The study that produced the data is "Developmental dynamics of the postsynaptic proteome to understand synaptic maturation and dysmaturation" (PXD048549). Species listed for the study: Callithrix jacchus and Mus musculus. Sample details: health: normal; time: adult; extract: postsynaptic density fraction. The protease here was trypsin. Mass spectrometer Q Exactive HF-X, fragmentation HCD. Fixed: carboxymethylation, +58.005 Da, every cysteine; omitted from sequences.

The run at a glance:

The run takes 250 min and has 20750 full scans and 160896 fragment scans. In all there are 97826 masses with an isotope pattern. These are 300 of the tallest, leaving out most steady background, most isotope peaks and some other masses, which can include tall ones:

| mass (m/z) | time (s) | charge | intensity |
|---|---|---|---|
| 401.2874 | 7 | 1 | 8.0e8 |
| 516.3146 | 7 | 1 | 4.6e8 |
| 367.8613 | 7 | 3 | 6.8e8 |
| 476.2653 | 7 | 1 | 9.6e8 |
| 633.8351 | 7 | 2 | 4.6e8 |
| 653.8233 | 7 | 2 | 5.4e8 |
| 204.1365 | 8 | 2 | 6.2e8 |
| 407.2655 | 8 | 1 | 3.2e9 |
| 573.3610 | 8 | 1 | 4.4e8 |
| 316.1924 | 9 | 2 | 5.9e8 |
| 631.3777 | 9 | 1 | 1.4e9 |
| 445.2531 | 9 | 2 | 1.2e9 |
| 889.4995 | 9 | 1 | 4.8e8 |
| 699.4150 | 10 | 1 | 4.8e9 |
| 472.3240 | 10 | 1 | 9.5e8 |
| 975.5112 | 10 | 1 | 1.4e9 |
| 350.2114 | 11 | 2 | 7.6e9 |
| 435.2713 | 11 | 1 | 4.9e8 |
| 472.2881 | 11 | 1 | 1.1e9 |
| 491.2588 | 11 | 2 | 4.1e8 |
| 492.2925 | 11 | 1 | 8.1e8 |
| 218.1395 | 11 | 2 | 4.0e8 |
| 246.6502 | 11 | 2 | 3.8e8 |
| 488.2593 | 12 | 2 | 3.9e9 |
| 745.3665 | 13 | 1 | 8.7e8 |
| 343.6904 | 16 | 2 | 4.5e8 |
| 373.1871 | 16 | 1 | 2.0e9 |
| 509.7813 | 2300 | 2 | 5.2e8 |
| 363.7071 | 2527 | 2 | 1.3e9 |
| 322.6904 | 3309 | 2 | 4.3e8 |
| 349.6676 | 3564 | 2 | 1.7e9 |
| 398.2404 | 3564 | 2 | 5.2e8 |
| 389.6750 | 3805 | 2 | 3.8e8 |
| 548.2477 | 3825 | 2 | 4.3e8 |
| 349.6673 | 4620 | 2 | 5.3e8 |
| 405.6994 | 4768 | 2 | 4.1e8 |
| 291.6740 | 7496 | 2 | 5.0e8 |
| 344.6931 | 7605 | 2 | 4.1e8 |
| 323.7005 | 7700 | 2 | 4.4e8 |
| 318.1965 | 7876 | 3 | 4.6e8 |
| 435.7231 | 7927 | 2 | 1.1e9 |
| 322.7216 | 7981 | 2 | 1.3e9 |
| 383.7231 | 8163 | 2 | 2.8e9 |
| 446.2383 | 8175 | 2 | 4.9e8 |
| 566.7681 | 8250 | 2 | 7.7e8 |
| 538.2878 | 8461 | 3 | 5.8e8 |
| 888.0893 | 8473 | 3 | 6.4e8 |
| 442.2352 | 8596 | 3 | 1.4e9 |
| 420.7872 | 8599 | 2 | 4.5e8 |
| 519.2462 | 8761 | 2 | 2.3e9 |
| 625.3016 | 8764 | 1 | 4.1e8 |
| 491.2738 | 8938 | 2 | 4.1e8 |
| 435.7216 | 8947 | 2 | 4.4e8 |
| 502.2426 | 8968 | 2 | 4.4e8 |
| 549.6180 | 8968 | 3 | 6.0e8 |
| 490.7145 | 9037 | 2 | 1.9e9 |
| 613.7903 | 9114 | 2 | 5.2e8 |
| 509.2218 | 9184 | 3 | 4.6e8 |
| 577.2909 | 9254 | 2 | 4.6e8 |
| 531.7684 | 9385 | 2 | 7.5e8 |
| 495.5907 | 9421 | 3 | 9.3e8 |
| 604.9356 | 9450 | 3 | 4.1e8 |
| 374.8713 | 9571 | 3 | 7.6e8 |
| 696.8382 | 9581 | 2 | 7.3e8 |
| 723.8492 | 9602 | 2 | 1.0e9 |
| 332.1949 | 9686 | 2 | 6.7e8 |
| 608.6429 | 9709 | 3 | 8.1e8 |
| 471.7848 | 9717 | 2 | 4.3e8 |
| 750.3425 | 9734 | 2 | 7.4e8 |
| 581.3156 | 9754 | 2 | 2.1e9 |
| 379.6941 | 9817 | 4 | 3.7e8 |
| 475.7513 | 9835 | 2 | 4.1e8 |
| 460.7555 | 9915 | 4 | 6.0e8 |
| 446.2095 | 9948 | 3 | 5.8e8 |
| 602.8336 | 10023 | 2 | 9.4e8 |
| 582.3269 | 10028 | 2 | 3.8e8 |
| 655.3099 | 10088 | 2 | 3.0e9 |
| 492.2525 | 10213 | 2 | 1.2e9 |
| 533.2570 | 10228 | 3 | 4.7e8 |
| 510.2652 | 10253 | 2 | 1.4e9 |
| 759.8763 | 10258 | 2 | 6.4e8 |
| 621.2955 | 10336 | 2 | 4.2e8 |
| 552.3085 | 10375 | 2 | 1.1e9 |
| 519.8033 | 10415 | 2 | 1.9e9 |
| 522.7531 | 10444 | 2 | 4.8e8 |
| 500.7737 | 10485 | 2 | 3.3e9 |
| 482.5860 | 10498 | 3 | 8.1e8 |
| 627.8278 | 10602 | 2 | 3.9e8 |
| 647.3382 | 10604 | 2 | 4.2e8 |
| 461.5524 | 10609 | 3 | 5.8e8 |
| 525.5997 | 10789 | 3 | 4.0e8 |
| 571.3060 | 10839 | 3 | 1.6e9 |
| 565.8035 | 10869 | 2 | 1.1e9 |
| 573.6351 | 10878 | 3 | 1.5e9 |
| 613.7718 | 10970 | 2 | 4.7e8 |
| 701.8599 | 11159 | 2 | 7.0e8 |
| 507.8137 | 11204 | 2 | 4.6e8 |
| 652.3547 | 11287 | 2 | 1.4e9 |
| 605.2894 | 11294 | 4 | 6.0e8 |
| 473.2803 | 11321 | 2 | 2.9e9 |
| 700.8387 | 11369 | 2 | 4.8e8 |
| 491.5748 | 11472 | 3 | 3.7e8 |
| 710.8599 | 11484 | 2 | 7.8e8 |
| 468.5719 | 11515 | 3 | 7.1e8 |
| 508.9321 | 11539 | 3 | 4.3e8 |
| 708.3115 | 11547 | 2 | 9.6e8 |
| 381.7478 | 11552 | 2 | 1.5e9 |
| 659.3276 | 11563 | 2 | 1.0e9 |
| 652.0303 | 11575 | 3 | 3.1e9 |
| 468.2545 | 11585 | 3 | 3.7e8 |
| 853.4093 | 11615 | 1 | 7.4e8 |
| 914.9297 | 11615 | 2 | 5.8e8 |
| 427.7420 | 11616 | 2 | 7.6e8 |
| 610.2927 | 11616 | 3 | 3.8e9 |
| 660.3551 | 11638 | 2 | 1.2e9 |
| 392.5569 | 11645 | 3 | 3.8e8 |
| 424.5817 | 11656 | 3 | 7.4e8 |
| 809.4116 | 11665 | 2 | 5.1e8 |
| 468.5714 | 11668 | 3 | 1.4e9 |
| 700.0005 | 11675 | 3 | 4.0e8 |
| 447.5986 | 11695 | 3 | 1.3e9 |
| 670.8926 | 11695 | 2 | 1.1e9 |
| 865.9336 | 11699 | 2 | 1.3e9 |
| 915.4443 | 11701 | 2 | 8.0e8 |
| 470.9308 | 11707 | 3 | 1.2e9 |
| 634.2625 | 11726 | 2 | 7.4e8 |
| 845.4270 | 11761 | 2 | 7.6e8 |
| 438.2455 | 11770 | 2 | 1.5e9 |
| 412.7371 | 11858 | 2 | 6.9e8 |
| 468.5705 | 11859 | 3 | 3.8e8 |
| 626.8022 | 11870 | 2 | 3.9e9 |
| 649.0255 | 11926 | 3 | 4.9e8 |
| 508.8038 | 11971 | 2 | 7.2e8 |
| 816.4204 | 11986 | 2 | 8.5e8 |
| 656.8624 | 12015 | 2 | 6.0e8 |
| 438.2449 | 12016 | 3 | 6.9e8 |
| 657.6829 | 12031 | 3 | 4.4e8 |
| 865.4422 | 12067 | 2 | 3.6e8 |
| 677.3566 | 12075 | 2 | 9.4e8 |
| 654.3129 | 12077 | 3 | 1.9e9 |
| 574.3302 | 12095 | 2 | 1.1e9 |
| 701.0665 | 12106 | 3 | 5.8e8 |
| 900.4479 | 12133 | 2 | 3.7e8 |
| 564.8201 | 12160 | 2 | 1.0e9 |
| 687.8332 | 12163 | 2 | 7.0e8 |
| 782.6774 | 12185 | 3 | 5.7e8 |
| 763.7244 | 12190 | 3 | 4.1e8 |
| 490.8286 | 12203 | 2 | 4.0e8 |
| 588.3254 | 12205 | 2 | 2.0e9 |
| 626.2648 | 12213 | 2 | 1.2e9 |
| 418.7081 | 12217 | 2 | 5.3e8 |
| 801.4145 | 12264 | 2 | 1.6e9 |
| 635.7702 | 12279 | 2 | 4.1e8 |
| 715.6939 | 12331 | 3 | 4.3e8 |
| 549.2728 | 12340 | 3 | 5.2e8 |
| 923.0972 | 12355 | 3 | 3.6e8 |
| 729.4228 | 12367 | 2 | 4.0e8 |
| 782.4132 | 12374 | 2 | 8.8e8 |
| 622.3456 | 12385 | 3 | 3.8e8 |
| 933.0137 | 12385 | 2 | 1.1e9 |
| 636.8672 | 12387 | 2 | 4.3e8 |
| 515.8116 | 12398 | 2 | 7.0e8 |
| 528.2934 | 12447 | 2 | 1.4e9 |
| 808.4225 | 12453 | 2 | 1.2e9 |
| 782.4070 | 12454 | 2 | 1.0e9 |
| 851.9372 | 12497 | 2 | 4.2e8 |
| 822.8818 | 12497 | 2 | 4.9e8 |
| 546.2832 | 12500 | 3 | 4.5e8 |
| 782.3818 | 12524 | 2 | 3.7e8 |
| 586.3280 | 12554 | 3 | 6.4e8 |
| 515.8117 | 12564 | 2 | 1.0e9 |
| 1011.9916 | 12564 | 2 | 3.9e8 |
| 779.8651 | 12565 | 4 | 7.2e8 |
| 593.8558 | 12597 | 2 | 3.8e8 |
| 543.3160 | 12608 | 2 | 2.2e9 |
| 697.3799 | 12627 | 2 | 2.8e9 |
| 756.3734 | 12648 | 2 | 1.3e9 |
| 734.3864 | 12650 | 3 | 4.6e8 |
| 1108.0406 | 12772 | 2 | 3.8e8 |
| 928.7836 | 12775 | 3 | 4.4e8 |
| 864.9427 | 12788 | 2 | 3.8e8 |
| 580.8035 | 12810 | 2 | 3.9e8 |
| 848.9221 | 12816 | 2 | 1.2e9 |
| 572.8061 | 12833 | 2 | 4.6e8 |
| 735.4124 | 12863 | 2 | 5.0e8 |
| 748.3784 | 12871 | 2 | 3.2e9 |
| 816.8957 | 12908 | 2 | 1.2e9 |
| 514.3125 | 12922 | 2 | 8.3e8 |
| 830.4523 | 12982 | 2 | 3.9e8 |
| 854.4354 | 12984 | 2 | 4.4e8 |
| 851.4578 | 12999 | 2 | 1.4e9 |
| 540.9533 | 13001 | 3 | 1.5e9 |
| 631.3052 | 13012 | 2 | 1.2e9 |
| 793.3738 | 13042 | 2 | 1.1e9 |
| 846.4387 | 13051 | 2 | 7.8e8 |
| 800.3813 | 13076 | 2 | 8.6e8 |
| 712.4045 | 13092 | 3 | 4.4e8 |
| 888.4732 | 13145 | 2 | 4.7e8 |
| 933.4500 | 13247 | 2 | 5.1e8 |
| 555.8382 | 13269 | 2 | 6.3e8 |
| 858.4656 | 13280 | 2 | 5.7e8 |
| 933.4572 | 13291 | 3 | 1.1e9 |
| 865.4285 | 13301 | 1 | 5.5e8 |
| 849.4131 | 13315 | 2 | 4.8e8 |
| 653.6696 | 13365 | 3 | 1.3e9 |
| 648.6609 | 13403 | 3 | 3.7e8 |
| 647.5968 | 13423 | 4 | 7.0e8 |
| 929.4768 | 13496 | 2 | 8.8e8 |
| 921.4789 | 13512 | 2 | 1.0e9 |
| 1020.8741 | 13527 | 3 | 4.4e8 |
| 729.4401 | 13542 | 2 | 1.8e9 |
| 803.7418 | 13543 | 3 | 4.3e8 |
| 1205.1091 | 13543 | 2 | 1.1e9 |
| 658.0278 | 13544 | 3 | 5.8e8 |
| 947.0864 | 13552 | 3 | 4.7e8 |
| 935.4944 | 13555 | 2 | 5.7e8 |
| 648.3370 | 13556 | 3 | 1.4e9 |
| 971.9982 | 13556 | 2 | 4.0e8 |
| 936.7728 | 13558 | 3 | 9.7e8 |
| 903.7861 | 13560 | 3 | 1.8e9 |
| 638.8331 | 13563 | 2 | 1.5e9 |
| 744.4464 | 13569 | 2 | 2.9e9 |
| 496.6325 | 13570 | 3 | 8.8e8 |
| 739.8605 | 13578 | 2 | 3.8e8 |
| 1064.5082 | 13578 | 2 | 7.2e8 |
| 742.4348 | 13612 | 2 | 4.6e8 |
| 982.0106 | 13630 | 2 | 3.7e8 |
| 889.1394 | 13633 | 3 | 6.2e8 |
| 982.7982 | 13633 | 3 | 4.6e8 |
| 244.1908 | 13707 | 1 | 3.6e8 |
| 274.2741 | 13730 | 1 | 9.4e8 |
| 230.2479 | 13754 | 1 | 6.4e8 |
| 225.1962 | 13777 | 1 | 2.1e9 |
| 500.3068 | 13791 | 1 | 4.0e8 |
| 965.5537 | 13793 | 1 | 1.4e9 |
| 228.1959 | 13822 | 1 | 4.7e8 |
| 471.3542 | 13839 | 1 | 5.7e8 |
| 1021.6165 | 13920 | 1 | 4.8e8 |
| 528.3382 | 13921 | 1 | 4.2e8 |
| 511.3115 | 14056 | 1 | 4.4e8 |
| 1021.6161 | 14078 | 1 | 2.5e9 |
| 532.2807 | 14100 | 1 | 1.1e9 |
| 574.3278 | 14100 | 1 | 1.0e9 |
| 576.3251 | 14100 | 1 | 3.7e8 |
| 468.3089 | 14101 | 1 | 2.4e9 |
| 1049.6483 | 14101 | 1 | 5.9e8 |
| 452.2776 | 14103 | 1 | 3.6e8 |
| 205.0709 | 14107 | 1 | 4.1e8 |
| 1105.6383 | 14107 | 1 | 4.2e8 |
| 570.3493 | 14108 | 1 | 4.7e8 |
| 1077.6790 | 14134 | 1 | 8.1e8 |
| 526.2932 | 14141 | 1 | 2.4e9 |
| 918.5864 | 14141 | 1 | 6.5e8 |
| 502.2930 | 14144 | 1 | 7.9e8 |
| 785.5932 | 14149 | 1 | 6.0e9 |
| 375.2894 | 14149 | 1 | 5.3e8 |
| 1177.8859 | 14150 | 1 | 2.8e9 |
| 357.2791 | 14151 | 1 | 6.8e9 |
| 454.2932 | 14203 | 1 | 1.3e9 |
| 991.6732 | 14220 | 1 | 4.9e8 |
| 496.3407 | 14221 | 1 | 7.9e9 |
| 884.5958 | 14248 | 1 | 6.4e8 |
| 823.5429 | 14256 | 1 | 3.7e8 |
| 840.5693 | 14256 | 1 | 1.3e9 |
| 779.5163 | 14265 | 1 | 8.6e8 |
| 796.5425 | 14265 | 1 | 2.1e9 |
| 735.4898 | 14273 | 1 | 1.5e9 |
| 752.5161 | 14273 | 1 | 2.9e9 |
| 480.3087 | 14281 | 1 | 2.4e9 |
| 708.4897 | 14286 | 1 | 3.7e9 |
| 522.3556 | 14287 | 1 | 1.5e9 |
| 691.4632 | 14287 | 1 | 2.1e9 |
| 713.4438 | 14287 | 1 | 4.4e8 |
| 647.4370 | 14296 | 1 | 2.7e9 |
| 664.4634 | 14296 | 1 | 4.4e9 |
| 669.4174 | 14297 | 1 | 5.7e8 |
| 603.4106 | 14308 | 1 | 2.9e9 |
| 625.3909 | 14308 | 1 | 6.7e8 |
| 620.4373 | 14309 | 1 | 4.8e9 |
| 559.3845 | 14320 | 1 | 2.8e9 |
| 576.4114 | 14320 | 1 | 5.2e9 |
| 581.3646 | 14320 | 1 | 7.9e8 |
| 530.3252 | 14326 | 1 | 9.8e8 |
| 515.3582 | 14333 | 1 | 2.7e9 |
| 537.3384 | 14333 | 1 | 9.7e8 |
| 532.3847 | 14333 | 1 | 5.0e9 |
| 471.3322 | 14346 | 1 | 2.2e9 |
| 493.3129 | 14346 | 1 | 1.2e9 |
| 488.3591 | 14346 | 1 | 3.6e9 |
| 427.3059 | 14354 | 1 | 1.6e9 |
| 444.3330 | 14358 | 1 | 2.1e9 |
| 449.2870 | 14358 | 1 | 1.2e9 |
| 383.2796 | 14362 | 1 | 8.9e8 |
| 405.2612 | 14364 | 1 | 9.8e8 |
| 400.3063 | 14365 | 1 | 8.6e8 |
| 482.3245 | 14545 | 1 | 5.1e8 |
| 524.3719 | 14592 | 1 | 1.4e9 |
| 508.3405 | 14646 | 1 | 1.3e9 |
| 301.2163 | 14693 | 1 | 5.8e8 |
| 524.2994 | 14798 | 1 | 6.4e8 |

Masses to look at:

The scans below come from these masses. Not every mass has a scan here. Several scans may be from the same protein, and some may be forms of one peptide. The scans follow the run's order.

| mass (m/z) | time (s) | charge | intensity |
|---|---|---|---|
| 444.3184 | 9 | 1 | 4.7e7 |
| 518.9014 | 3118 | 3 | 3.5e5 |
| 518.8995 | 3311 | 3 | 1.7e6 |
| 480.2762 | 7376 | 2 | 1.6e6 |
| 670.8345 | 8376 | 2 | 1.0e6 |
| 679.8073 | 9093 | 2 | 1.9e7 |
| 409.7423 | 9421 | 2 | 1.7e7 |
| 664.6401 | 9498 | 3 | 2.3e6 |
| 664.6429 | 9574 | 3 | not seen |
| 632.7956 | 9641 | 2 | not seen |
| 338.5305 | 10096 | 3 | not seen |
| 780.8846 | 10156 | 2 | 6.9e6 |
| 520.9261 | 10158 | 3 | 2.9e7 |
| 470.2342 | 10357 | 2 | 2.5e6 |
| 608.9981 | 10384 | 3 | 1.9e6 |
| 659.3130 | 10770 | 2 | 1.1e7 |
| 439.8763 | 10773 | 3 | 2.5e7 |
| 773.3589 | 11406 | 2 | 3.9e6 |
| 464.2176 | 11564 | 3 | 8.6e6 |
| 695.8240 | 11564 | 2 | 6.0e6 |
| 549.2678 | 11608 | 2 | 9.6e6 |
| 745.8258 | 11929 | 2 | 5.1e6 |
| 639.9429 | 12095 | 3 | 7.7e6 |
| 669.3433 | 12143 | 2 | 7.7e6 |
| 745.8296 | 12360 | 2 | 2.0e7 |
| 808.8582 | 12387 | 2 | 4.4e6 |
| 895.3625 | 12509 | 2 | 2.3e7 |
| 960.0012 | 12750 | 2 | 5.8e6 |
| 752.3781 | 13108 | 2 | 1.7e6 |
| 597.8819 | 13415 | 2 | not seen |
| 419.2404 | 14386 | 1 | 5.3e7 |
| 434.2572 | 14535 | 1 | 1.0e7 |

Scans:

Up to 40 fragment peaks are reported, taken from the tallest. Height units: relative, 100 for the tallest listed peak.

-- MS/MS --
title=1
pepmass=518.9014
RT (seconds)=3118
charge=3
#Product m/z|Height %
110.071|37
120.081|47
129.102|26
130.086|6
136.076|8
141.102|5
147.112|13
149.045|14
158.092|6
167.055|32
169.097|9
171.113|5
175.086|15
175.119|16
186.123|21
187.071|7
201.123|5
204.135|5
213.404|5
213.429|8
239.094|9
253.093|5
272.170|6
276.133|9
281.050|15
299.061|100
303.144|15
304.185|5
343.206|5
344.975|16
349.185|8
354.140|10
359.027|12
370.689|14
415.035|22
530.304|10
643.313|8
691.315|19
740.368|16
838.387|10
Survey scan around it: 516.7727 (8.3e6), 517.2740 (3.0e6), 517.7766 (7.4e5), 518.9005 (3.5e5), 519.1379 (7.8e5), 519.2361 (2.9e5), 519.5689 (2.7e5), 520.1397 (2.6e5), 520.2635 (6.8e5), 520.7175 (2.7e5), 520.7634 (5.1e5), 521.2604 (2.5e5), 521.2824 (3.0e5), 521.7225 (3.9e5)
Assigned peaks:
110.071 imm H
120.081 imm F
158.092 y1-NH3
175.119 y1
186.123 a2
530.304 y5
691.315 y6
838.387 y7
Call: NVHDNHFCAVNAR
Est. probability: 0.90
Source protein: Coronin (CORO2B, A0A5K1USI7)

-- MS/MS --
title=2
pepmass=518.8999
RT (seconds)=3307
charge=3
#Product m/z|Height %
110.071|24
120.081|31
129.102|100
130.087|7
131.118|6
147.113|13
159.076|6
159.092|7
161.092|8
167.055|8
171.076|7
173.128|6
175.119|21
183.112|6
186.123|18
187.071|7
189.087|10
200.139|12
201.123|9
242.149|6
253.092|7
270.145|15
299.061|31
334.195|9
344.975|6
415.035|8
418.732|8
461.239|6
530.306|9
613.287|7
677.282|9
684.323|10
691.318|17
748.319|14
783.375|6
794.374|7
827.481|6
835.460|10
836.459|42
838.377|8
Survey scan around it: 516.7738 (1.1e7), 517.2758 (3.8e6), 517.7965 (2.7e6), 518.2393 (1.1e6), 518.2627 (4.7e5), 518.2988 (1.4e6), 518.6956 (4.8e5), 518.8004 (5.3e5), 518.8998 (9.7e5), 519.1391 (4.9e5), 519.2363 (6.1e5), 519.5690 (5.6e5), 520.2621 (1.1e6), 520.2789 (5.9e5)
The same precursor as scan 1, but 3 min later. Recurring here: scan 1's y1, y5, y6 and y7.
Assigned peaks:
110.071 imm H
120.081 imm F
175.119 y1
186.123 a2
530.306 y5
691.318 y6
838.377 y7
Call: NVHDNHFCAVNAR
Est. probability: 0.90
Source protein: Coronin (CORO2B, A0A5K1USI7)

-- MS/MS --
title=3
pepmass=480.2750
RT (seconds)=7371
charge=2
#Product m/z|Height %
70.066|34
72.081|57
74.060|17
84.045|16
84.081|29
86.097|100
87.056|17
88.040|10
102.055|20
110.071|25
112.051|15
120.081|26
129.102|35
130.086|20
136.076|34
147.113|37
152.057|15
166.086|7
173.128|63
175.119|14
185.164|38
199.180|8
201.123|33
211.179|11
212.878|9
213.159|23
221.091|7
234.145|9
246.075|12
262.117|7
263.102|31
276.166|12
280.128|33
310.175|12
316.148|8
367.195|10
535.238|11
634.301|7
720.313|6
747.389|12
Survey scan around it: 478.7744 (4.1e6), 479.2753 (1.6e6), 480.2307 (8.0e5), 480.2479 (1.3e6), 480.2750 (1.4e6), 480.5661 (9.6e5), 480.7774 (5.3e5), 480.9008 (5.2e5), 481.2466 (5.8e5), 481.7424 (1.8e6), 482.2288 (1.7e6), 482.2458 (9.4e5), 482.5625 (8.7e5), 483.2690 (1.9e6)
Assigned peaks:
72.081 imm V
84.045 imm E-H2O
84.081 imm K-NH3
86.097 imm L/I
88.040 imm D
102.055 imm E
129.102 y1-H2O
130.086 y1-NH3
147.113 y1
185.164 a2
213.159 b2
316.148 VSE internal
535.238 y5
634.301 y6
747.389 y7
Call: VLLVSEDGK
Est. probability: 0.99
Source protein: N-acetyl-D-glucosamine kinase (NAGK, F7G3B6)

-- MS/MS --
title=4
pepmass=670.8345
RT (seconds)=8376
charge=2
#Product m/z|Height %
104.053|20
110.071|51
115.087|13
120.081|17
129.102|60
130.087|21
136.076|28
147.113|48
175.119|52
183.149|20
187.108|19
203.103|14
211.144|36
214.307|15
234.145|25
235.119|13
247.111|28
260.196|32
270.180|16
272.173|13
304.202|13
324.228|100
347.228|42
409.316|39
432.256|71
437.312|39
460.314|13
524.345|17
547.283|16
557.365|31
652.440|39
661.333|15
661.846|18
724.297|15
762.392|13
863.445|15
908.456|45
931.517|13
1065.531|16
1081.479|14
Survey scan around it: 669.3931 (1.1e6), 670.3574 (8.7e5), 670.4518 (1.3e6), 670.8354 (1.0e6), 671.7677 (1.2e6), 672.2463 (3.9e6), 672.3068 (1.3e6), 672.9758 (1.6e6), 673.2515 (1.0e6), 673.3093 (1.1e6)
Assigned peaks:
110.071 imm H
129.102 y1-H2O
130.087 y1-NH3
147.113 y1
260.196 y2
1081.479 b10
Call: VCGHQGNVLDIK
Est. probability: 0.60
Source protein: Coronin (CORO2B, A0A5K1USI7), if the peptide is right

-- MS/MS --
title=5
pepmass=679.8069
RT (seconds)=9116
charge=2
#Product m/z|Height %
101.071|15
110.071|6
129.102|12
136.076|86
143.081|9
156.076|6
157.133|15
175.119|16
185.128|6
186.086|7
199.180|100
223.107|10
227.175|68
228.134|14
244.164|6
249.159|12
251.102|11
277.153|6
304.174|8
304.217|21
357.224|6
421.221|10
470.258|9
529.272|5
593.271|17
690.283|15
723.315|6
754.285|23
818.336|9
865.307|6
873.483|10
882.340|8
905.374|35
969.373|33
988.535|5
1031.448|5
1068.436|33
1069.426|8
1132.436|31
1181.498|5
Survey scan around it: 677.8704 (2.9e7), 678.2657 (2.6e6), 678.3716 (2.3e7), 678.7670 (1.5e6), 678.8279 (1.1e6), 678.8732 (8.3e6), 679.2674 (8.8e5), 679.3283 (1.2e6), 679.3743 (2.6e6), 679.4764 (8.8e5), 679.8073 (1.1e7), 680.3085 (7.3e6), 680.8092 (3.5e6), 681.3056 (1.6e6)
Assigned peaks:
101.071 imm Q
136.076 imm Y
175.119 y1
199.180 a2
223.107 YS-CO internal
227.175 b2
249.159 LY-CO internal
251.102 YS internal
277.153 LY internal
357.224 y3-CH4SO
421.221 y3
529.272 y5-CH4SO
593.271 y5
690.283 y6-CH4SO
754.285 y6
865.307 y7-NH3
882.340 y7
905.374 y8-CH4SO
969.373 y8
1068.436 y9-CH4SO
1132.436 y9
Call: ILYSQCGDVM[Oxidation]R
Est. probability: 0.99
Source protein: Myosin light polypeptide 6 (Myl6, Q60605, Mus musculus)

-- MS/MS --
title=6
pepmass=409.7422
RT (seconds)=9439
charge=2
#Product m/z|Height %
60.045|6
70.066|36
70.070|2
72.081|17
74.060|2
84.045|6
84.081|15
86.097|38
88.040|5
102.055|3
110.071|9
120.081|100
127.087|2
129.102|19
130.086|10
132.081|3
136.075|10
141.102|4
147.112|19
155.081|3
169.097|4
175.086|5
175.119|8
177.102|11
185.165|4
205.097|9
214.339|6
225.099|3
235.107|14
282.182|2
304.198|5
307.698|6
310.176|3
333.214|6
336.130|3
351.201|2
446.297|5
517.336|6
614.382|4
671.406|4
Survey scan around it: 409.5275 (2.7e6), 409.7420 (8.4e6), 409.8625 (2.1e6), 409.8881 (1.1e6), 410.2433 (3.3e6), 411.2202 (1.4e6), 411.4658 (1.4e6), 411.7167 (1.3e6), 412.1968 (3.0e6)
Assigned peaks:
60.045 imm S
70.066 imm P
72.081 imm V
84.081 imm K-NH3
86.097 imm L/I
120.081 imm F
127.087 GP-CO internal
129.102 y1-H2O
130.086 y1-NH3
141.102 PA-CO internal
147.112 y1
155.081 GP internal
169.097 PA internal
177.102 a2
205.097 b2
282.182 PAL internal
307.698 y6 2+
333.214 y3
446.297 y4
517.336 y5
614.382 y6
671.406 y7
Call: FGPALSVK
Est. probability: 0.95
Source protein: Polyadenylate-binding protein 1 (Pabpc1, P29341, Mus musculus)

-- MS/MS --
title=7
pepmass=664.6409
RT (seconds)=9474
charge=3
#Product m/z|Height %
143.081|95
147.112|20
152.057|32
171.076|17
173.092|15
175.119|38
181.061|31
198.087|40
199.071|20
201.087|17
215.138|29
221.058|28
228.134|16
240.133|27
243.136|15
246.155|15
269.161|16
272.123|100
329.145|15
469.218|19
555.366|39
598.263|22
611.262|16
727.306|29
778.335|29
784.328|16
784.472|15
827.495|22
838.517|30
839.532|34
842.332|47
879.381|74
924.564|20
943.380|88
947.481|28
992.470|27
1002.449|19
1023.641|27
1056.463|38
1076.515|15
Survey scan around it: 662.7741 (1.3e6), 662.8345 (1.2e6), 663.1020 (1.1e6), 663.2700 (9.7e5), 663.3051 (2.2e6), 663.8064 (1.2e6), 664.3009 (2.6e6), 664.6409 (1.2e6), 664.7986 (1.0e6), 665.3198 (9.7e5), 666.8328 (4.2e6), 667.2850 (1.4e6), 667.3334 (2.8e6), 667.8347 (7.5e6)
Assigned peaks:
147.112 y1
784.328 b7
947.481 y9
1076.515 y10
Call: AMHQSQTMEGCSSPIVVK isolated at M+1
Est. probability: 0.60
Source protein: CUGBP Elav-like family member 2 (Celf2, Q9Z0H4, Mus musculus), if the peptide is right

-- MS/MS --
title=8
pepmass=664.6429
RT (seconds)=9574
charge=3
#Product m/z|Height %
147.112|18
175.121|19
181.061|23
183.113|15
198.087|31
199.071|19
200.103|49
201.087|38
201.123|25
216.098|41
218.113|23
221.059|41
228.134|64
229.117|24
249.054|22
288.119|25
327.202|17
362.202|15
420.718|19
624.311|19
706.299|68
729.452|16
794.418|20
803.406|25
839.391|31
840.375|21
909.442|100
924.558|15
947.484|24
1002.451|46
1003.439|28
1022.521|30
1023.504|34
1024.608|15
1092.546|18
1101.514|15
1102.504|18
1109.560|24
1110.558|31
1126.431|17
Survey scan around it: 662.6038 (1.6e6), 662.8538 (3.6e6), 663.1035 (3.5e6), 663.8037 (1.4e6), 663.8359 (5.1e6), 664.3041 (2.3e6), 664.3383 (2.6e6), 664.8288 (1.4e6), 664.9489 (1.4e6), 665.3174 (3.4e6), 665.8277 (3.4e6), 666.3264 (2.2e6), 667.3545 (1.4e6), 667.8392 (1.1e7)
Assigned peaks:
147.112 y1
729.452 y7
947.484 y9
Call: AMHQSQTMEGCSSPIVVK isolated at M+1
Est. probability: 0.60
Source protein: CUGBP Elav-like family member 2 (Celf2, Q9Z0H4, Mus musculus), if the peptide is right

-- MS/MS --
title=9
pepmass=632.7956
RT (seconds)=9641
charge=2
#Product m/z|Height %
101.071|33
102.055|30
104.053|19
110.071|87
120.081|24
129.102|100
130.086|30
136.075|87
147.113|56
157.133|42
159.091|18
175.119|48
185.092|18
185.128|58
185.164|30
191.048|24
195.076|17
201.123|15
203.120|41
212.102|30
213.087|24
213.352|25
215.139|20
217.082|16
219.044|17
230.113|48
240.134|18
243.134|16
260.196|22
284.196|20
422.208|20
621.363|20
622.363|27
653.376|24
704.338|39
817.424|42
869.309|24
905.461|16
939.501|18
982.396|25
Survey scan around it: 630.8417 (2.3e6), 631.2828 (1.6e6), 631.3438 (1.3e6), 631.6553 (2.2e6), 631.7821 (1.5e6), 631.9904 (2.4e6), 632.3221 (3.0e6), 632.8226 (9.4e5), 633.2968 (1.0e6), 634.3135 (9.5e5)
Assigned peaks:
101.071 imm Q
102.055 imm E
129.102 y1-H2O
130.086 y1-NH3
147.113 y1
191.048 a2
219.044 b2
260.196 y2
704.338 y6
817.424 y7
Call: GCTQLEDEALK
Est. probability: 0.90
Source protein: F-box/LRR-repeat protein 2 (Fbxl2, Q8BH16, Mus musculus) (or a close relative)

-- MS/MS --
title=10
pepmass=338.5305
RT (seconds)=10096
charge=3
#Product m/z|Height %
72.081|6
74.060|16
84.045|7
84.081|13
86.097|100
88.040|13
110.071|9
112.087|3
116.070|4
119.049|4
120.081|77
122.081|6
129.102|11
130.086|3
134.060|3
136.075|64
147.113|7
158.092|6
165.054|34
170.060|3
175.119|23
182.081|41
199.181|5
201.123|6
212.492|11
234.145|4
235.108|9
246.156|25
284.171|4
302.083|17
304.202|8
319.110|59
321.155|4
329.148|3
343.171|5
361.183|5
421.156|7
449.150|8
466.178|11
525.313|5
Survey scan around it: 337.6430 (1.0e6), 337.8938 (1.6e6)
Assigned peaks:
74.060 y1 2+
84.081 imm K-NH3
86.097 imm L/I
88.040 imm D
110.071 imm H
120.081 imm F
129.102 y1-H2O
130.086 y1-NH3
147.113 y1
199.181 a2
284.171 y2
525.313 y5
Call: IIDFGLAHK
Est. probability: 0.80
Also possible: LIDFGIAHK (0.05)
Mass alone cannot separate the I and L versions.
Source protein: Death-associated protein kinase 1 (DAPK1, U3EA50)

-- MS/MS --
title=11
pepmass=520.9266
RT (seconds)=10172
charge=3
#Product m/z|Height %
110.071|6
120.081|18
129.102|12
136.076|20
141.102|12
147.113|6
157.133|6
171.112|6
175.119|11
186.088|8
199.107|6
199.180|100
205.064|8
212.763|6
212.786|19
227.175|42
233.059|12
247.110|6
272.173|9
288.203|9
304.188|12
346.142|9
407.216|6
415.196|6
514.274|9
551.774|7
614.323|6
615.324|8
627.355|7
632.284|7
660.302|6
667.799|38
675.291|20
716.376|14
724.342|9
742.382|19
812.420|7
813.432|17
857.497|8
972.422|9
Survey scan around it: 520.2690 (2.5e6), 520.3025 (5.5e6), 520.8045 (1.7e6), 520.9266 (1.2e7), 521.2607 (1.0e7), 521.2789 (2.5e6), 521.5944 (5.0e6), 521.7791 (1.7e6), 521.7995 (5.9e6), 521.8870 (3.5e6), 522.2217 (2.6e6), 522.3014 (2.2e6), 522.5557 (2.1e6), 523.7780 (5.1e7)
Assigned peaks:
175.119 y1
186.088 GQ internal
199.180 a2
205.064 AC-CO internal
227.175 b2
233.059 AC internal
346.142 LAC internal
551.774 y10 2+
632.284 y11 2+
667.799 y12 2+
675.291 y6
724.342 y13 2+
972.422 y9-NH3
Call: LLACIASRPGQCGR
Est. probability: 0.90
Source protein: Small ribosomal subunit protein eS8 (Rps8, P62242, Mus musculus)

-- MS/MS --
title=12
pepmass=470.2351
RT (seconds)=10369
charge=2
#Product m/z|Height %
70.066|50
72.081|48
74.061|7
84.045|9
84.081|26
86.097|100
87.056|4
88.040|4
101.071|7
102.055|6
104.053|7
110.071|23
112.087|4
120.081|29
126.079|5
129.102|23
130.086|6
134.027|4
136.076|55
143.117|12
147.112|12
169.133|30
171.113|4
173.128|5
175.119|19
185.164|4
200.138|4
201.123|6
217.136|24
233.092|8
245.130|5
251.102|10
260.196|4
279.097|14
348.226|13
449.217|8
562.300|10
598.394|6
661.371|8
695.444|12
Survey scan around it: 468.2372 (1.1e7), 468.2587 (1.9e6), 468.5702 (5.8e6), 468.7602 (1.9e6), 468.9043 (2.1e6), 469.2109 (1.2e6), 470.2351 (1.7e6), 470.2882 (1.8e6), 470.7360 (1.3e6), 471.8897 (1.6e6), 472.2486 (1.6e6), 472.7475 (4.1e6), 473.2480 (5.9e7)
Assigned peaks:
72.081 imm V
86.097 imm L/I
88.040 imm D
112.087 imm R-NH3
136.076 imm Y
175.119 y1
251.102 a2
279.097 b2
449.217 y3
562.300 y4
661.371 y5
Call: YDVLICR
Est. probability: 0.99
Source protein: Serine/threonine-protein kinase mTOR (Mtor, Q9JLN9, Mus musculus)

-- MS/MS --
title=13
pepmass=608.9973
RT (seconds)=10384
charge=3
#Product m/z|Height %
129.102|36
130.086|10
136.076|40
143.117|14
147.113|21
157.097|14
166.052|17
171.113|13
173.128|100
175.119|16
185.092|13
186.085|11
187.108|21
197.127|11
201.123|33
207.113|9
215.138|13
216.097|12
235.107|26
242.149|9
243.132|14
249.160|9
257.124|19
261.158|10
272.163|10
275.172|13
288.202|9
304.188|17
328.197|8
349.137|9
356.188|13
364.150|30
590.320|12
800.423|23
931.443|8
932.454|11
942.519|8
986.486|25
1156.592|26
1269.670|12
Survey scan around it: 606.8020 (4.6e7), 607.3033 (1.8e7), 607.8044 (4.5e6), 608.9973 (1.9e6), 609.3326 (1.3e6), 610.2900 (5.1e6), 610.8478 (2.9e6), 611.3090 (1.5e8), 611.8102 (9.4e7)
Assigned peaks:
129.102 y1-H2O
130.086 y1-NH3
147.113 y1
173.128 a2
201.123 b2
242.149 VAA internal
257.124 AAN internal
272.163 b3
800.423 y7
986.486 y9
1156.592 y11
1269.670 y12
Call: TVAANVIGIGEPSRPSEK
Est. probability: 0.90
Source protein: Contactin 4 (CNTN4, A0A8I3X6M3)

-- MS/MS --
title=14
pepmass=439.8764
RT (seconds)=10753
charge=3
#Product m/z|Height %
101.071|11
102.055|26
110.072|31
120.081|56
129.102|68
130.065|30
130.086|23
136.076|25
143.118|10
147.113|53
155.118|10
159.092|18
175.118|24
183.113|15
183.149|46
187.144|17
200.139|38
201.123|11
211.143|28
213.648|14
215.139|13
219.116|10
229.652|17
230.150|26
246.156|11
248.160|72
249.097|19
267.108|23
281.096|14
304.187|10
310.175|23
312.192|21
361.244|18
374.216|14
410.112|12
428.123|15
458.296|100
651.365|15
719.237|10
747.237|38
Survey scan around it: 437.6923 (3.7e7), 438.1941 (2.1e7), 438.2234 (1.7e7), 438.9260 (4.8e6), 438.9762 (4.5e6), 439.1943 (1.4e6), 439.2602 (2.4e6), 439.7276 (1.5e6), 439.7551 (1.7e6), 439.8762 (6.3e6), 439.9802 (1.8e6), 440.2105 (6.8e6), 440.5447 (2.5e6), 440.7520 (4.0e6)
Assigned peaks:
102.055 a1
110.072 imm H
120.081 imm F
129.102 y1-H2O
130.086 y1-NH3
147.113 y1
183.149 IP-CO internal
187.144 IT-CO internal
211.143 IP internal
215.139 IT internal
229.652 y4 2+
230.150 y2-H2O
248.160 y2
249.097 b2-H2O
267.108 b2
312.192 PIT internal
361.244 y3
410.112 b3-H2O
428.123 b3
458.296 y4
747.237 b6
Call: EHCFDGIPITK
Est. probability: 0.99
Source protein: Coronin (CORO2B, A0A5K1USI7)

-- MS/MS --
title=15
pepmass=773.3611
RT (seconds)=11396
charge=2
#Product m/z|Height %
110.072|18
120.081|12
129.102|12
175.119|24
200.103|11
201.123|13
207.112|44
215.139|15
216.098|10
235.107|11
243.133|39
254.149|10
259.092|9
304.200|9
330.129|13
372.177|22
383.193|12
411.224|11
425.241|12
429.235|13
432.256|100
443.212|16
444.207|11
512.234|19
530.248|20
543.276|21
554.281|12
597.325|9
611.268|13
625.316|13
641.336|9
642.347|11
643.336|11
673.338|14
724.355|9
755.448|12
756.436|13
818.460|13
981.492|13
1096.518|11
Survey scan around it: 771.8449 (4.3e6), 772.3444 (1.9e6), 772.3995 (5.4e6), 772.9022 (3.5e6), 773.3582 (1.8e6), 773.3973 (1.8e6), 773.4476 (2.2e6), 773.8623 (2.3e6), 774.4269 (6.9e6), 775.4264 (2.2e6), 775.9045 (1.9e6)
Assigned peaks:
120.081 imm F
129.102 y1-H2O
207.112 a2
235.107 b2
611.268 y5
724.355 y6
981.492 y9
1096.518 y10
Call: SFNTDGSLLTTTCK
Est. probability: 0.90
Source protein: Coronin (CORO2B, A0A5K1USI7)

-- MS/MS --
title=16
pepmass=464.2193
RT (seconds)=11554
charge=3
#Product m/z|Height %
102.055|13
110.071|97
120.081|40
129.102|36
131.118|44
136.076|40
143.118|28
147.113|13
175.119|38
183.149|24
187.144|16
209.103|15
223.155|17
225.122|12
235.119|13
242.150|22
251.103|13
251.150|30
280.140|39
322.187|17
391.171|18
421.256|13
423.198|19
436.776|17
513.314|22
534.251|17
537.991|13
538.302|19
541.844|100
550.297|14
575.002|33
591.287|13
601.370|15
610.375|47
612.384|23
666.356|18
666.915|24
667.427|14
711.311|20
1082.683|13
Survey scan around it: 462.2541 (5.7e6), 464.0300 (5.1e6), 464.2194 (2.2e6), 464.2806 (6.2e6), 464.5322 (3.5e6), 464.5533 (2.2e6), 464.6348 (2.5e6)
Assigned peaks:
102.055 imm E
110.071 imm H
120.081 imm F
175.119 y1
322.187 y2
421.256 y3
423.198 b4
550.297 y4
591.287 b6-H2O
711.311 y5
Call: HGLDVSACEVFR
Est. probability: 0.98
Source protein: Coronin (CORO2B, A0A5K1USI7)

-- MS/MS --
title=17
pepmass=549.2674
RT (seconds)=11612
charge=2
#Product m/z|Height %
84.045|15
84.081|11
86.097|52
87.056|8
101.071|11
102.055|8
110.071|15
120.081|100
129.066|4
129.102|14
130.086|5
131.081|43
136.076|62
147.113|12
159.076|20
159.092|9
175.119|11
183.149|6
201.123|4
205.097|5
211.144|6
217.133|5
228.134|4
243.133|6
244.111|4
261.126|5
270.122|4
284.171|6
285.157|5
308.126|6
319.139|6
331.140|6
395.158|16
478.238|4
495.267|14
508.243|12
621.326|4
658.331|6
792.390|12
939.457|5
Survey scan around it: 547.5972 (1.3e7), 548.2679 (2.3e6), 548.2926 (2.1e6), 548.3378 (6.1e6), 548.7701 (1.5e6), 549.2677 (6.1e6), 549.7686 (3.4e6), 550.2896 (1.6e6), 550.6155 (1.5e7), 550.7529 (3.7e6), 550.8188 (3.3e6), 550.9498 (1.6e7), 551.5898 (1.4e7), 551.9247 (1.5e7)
Assigned peaks:
84.081 imm K-NH3
86.097 imm L/I
87.056 imm N
120.081 imm F
129.102 y1-H2O
130.086 y1-NH3
131.081 a2
147.113 y1
159.076 b2
201.123 LS internal
205.097 FG internal
228.134 NI internal
285.157 GNI internal
308.126 y2
319.139 FGN internal
395.158 y3
508.243 y4
621.326 y5
792.390 y7
939.457 y8
Call: SAFGNILSCK
Est. probability: 0.99
Source protein: Polyadenylate-binding protein 1 (Pabpc1, P29341, Mus musculus)

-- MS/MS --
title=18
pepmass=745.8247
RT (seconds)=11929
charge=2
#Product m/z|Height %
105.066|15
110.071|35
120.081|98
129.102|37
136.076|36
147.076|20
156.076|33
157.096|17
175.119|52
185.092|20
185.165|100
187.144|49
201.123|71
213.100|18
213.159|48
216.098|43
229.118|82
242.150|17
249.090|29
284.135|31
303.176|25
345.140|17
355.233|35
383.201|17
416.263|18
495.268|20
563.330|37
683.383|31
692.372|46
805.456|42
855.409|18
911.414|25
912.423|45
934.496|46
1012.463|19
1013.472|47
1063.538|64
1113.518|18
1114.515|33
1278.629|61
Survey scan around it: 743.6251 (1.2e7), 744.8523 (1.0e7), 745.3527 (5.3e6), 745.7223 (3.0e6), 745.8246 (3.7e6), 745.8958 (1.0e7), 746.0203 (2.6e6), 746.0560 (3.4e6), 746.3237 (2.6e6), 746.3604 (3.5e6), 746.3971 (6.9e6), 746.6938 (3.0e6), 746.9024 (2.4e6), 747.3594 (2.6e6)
Assigned peaks:
110.071 imm H
156.076 y1
185.092 b2-CH4SO
213.100 y2
249.090 b2
284.135 y3
383.201 y4
1113.518 y10
Call: M[Oxidation]TEEEVEMLVAGH
Est. probability: 0.75
Source protein: Myosin light polypeptide 6 (Myl6, Q60605, Mus musculus), if the peptide is right

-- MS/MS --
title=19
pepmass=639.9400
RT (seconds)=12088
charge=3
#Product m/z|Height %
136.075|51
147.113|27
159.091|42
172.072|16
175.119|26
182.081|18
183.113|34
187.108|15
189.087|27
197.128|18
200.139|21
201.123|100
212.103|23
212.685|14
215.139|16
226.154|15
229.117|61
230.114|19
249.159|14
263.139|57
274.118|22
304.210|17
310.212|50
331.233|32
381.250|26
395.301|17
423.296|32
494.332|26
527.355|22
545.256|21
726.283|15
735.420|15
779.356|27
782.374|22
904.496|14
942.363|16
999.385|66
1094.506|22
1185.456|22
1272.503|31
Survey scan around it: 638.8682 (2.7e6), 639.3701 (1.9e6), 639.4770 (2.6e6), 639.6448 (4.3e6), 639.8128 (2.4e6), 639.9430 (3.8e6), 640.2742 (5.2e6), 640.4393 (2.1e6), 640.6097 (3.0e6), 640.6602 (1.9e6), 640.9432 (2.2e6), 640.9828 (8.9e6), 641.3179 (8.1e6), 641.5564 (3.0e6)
Assigned peaks:
147.113 y1
159.091 imm W
201.123 a2
229.117 b2
726.283 y5
942.363 y7
999.385 y8
1185.456 y9
1272.503 y10
Call: LDVGNFSWGSECCTRK
Est. probability: 0.90
Source protein: Small ribosomal subunit protein eS8 (Rps8, P62242, Mus musculus)

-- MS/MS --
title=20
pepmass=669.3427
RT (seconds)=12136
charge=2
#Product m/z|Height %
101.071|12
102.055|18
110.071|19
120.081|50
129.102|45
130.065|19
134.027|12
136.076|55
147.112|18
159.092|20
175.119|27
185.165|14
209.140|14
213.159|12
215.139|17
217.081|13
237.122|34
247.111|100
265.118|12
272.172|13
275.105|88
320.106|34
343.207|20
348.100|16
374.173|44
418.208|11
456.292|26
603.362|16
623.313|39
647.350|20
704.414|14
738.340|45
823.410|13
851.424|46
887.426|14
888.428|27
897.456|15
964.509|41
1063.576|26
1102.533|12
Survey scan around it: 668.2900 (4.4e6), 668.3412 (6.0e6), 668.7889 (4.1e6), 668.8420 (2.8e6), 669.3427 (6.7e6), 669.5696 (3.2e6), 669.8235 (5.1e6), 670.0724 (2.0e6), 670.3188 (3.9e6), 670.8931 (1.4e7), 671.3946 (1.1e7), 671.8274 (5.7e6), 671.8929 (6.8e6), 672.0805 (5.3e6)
Assigned peaks:
134.027 a1
136.076 imm Y
175.119 y1
185.165 IV-CO internal
213.159 IV internal
247.111 a2
275.105 b2
374.173 b3
418.208 y3-NH3
623.313 y5
738.340 y6
851.424 y7
964.509 y8
1063.576 y9
Call: CIVLIDSTPYR
Est. probability: 0.99
Source protein: Small ribosomal subunit protein eS8 (Rps8, P62242, Mus musculus)

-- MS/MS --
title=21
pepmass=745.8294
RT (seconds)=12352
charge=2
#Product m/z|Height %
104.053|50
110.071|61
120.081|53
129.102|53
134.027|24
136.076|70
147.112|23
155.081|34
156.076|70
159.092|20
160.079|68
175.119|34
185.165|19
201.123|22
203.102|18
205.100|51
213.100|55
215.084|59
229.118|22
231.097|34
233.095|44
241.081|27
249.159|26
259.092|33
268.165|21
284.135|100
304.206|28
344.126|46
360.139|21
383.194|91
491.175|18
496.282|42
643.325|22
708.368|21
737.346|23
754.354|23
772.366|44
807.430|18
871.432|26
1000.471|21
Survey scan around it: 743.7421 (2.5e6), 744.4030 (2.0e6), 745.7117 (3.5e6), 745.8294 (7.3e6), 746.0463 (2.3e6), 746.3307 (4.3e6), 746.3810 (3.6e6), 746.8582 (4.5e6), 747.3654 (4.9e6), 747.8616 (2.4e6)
Assigned peaks:
104.053 imm M
110.071 imm H
156.076 y1
201.123 EV-CO internal
203.102 TE-CO internal
205.100 a2
213.100 y2
215.084 b2-H2O
229.118 EV internal
231.097 TE internal
233.095 b2
241.081 EE-H2O internal
259.092 EE internal
284.135 y3
344.126 b3-H2O
360.139 TEE internal
491.175 b4
496.282 y5
643.325 y6
708.368 y7-CH4SO
754.354 y7-H2O
772.366 y7
807.430 y8-CH4SO
871.432 y8
1000.471 y9
Call: MTEEEVEM[Oxidation]LVAGH
Est. probability: 0.99
Source protein: Myosin light polypeptide 6 (Myl6, Q60605, Mus musculus)

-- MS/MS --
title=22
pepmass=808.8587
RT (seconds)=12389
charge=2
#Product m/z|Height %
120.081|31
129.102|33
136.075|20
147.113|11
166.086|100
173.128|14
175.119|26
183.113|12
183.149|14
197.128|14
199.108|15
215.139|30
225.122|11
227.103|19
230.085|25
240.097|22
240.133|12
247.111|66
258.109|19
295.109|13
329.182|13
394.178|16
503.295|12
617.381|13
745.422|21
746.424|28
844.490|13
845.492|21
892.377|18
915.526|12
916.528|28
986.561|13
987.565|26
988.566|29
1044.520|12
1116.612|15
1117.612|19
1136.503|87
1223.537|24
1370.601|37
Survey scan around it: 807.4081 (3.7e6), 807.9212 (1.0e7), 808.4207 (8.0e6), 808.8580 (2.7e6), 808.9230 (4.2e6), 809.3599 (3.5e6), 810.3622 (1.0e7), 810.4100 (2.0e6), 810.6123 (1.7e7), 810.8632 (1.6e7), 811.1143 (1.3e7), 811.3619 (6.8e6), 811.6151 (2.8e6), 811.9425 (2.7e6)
Assigned peaks:
120.081 imm F
175.119 y1
183.113 b2-CH4SO
247.111 b2
394.178 b3
892.377 y7
1136.503 y9
1223.537 y10
1370.601 y11
Call: VM[Oxidation]FSPFGQIEECR
Est. probability: 0.90
Source protein: CUGBP Elav-like family member 2 (Celf2, Q9Z0H4, Mus musculus)
Looks chimeric with: EIEQEAAVELSQLR [z=2] - y4 503.295, y6 745.422, y7 844.490, y8 915.526, y9 986.561

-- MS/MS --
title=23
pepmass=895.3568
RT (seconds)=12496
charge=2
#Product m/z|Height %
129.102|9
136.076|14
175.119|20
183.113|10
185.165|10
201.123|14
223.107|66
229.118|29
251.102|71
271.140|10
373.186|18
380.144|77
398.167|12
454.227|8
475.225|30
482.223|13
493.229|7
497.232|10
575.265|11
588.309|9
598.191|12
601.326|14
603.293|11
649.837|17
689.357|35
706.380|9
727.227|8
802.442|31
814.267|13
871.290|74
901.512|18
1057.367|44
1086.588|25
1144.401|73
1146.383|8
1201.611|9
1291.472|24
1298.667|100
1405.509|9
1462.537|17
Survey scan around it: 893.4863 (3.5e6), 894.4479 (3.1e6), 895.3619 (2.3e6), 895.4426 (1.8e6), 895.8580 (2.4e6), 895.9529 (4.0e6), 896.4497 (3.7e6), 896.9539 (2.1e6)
Compared with scan 19, the neutral mass is about 128.10 Da lighter. Shared peaks include that scan's b2. Moved by the same mass: that scan's y5 to 598.191 (y4 here), y7 to 814.267 (y6 here), y8 to 871.290 (y7 here), y9 to 1057.367 (y8 here), y10 to 1144.401 (y9 here).
Assigned peaks:
175.119 y1
201.123 a2
229.118 b2
271.140 VGN internal
482.223 b5-NH3
598.191 y4
727.227 y5
814.267 y6
871.290 y7
1057.367 y8
1144.401 y9
1291.472 y10
1405.509 y11
1462.537 y12
Call: LDVGNFSWGSECCTR
Est. probability: 0.90
Source protein: Small ribosomal subunit protein eS8 (Rps8, P62242, Mus musculus)

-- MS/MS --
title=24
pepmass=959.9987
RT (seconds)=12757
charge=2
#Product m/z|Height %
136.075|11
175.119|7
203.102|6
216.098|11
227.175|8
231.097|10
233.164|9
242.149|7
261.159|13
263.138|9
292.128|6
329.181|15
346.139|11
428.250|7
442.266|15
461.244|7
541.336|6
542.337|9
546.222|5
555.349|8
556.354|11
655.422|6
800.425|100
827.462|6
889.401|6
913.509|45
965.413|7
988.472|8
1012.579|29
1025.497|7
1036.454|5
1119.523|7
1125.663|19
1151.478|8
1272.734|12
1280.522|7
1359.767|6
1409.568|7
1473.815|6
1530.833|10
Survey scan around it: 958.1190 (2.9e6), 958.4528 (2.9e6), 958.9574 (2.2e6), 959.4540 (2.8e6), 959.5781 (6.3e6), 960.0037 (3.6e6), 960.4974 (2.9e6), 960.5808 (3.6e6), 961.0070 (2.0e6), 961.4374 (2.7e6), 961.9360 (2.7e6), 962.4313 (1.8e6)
Assigned peaks:
175.119 y1
203.102 a2
216.098 SAG internal
231.097 b2
233.164 FL-CO internal
261.159 FL internal
292.128 GSF internal
461.244 y4
800.425 y7
889.401 b10-H2O
913.509 y8
988.472 b11-H2O
1012.579 y9
1125.663 y10
1272.734 y11
1359.767 y12
1473.815 y14
1530.833 y15
Call: TESAGGGSFLVIPLEQTGR
Est. probability: 0.99
Source protein: Coronin (CORO2B, A0A5K1USI7)

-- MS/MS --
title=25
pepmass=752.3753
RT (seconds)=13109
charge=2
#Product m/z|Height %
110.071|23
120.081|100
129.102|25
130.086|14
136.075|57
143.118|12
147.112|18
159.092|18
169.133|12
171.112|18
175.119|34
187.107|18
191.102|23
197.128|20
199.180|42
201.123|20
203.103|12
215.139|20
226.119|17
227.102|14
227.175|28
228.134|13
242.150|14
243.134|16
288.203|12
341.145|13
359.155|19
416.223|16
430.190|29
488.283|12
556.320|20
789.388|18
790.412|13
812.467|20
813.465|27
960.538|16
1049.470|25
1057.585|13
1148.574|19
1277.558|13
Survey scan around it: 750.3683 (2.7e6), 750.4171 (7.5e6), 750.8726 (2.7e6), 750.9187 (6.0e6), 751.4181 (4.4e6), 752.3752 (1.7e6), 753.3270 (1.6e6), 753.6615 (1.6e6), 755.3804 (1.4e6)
Assigned peaks:
159.092 imm W
175.119 y1
199.180 a2
227.175 b2
288.203 y2
488.283 y4
789.388 y6
1049.470 y8
Call: ILEVCVWDAELR
Est. probability: 0.90
Source protein: DnaJ homolog subfamily C member 3 (Dnajc3, Q91YW3, Mus musculus)

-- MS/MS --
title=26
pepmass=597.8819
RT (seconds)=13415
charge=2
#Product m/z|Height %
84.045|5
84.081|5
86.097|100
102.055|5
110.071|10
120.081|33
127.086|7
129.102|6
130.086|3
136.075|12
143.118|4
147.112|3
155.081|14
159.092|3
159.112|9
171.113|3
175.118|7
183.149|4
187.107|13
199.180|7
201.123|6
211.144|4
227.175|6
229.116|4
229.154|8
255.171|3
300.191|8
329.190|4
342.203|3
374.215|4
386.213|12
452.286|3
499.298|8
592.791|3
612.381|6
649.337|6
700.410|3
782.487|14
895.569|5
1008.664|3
Assigned peaks:
86.097 imm L/I
127.086 GP-CO internal
143.118 LG-CO internal
155.081 GP internal
159.112 a2
171.113 LG internal
175.118 y1
187.107 b2
199.180 LL-CO internal
227.175 LL internal
300.191 b3
329.190 y3
386.213 y4
452.286 b5-H2O
499.298 y5
612.381 y6
782.487 y8
895.569 y9
Call: SVLLGLLLGPGR
Est. probability: 0.99
Source protein: Protoporphyrinogen oxidase (PPOX, F7GX92)

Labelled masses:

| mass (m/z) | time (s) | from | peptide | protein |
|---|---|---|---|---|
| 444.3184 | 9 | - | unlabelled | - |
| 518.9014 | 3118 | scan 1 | NVHDNHFCAVNAR | CORO2B |
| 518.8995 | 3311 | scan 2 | NVHDNHFCAVNAR | CORO2B |
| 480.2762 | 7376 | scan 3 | VLLVSEDGK | NAGK |
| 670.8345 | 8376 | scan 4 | VCGHQGNVLDIK (uncertain) | CORO2B, if the peptide is right |
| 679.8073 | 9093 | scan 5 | ILYSQCGDVM[Oxidation]R | Myl6 |
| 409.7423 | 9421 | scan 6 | FGPALSVK | Pabpc1 |
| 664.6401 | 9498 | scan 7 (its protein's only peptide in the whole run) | AMHQSQTMEGCSSPIVVK isolated at M+1 (uncertain) | Celf2, if the peptide is right (rests on one peptide) |
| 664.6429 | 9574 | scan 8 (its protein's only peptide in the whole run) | AMHQSQTMEGCSSPIVVK isolated at M+1 (uncertain) | Celf2, if the peptide is right (rests on one peptide) |
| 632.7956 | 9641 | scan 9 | GCTQLEDEALK | Fbxl2 (or a close relative) |
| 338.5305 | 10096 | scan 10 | IIDFGLAHK (I or L uncertain) | DAPK1 |
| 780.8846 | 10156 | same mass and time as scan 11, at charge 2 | LLACIASRPGQCGR | Rps8 |
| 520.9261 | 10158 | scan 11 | LLACIASRPGQCGR | Rps8 |
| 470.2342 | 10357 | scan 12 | YDVLICR | Mtor |
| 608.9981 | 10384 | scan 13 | TVAANVIGIGEPSRPSEK | CNTN4 |
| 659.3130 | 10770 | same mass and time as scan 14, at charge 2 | EHCFDGIPITK | CORO2B |
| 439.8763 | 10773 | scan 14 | EHCFDGIPITK | CORO2B |
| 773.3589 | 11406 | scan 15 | SFNTDGSLLTTTCK | CORO2B |
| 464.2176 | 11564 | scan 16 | HGLDVSACEVFR | CORO2B |
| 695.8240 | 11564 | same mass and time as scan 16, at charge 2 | HGLDVSACEVFR | CORO2B |
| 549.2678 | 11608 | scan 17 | SAFGNILSCK | Pabpc1 |
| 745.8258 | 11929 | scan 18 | M[Oxidation]TEEEVEMLVAGH (uncertain) | Myl6, if the peptide is right |
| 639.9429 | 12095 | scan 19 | LDVGNFSWGSECCTRK | Rps8 |
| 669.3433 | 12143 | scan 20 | CIVLIDSTPYR | Rps8 |
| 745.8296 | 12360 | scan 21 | MTEEEVEM[Oxidation]LVAGH | Myl6 |
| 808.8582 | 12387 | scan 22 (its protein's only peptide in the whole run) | VM[Oxidation]FSPFGQIEECR | Celf2 (rests on one peptide) |
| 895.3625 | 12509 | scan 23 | LDVGNFSWGSECCTR | Rps8 |
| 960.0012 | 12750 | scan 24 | TESAGGGSFLVIPLEQTGR | CORO2B |
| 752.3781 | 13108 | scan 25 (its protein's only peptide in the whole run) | ILEVCVWDAELR | Dnajc3 (rests on one peptide) |
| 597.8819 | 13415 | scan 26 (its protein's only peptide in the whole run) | SVLLGLLLGPGR | PPOX (rests on one peptide) |
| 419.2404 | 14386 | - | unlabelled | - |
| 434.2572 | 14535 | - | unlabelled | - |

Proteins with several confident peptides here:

- Scans 1, 2, 14, 15, 16 and 24: 5 peptides of Coronin (CORO2B, A0A5K1USI7). These scans cover residues 29-52, 58-76, 188-201 and 329-340 of its 481 residues. Scan 4 may belong here too.
- Scans 5 and 21: 2 peptides of Myosin light polypeptide 6 (Myl6, Q60605, Mus musculus). These scans cover residues 27-37 and 120-132 of its 151 residues. Scan 18 may belong here too.
- Scans 6 and 17: 2 peptides of Polyadenylate-binding protein 1 (Pabpc1, P29341, Mus musculus). These scans cover residues 120-129 and 214-221 of its 636 residues.
- Scans 11, 19, 20 and 23: 4 peptides of Small ribosomal subunit protein eS8 (Rps8, P62242, Mus musculus). These scans cover residues 60-75, 100-110 and 171-184 of its 208 residues.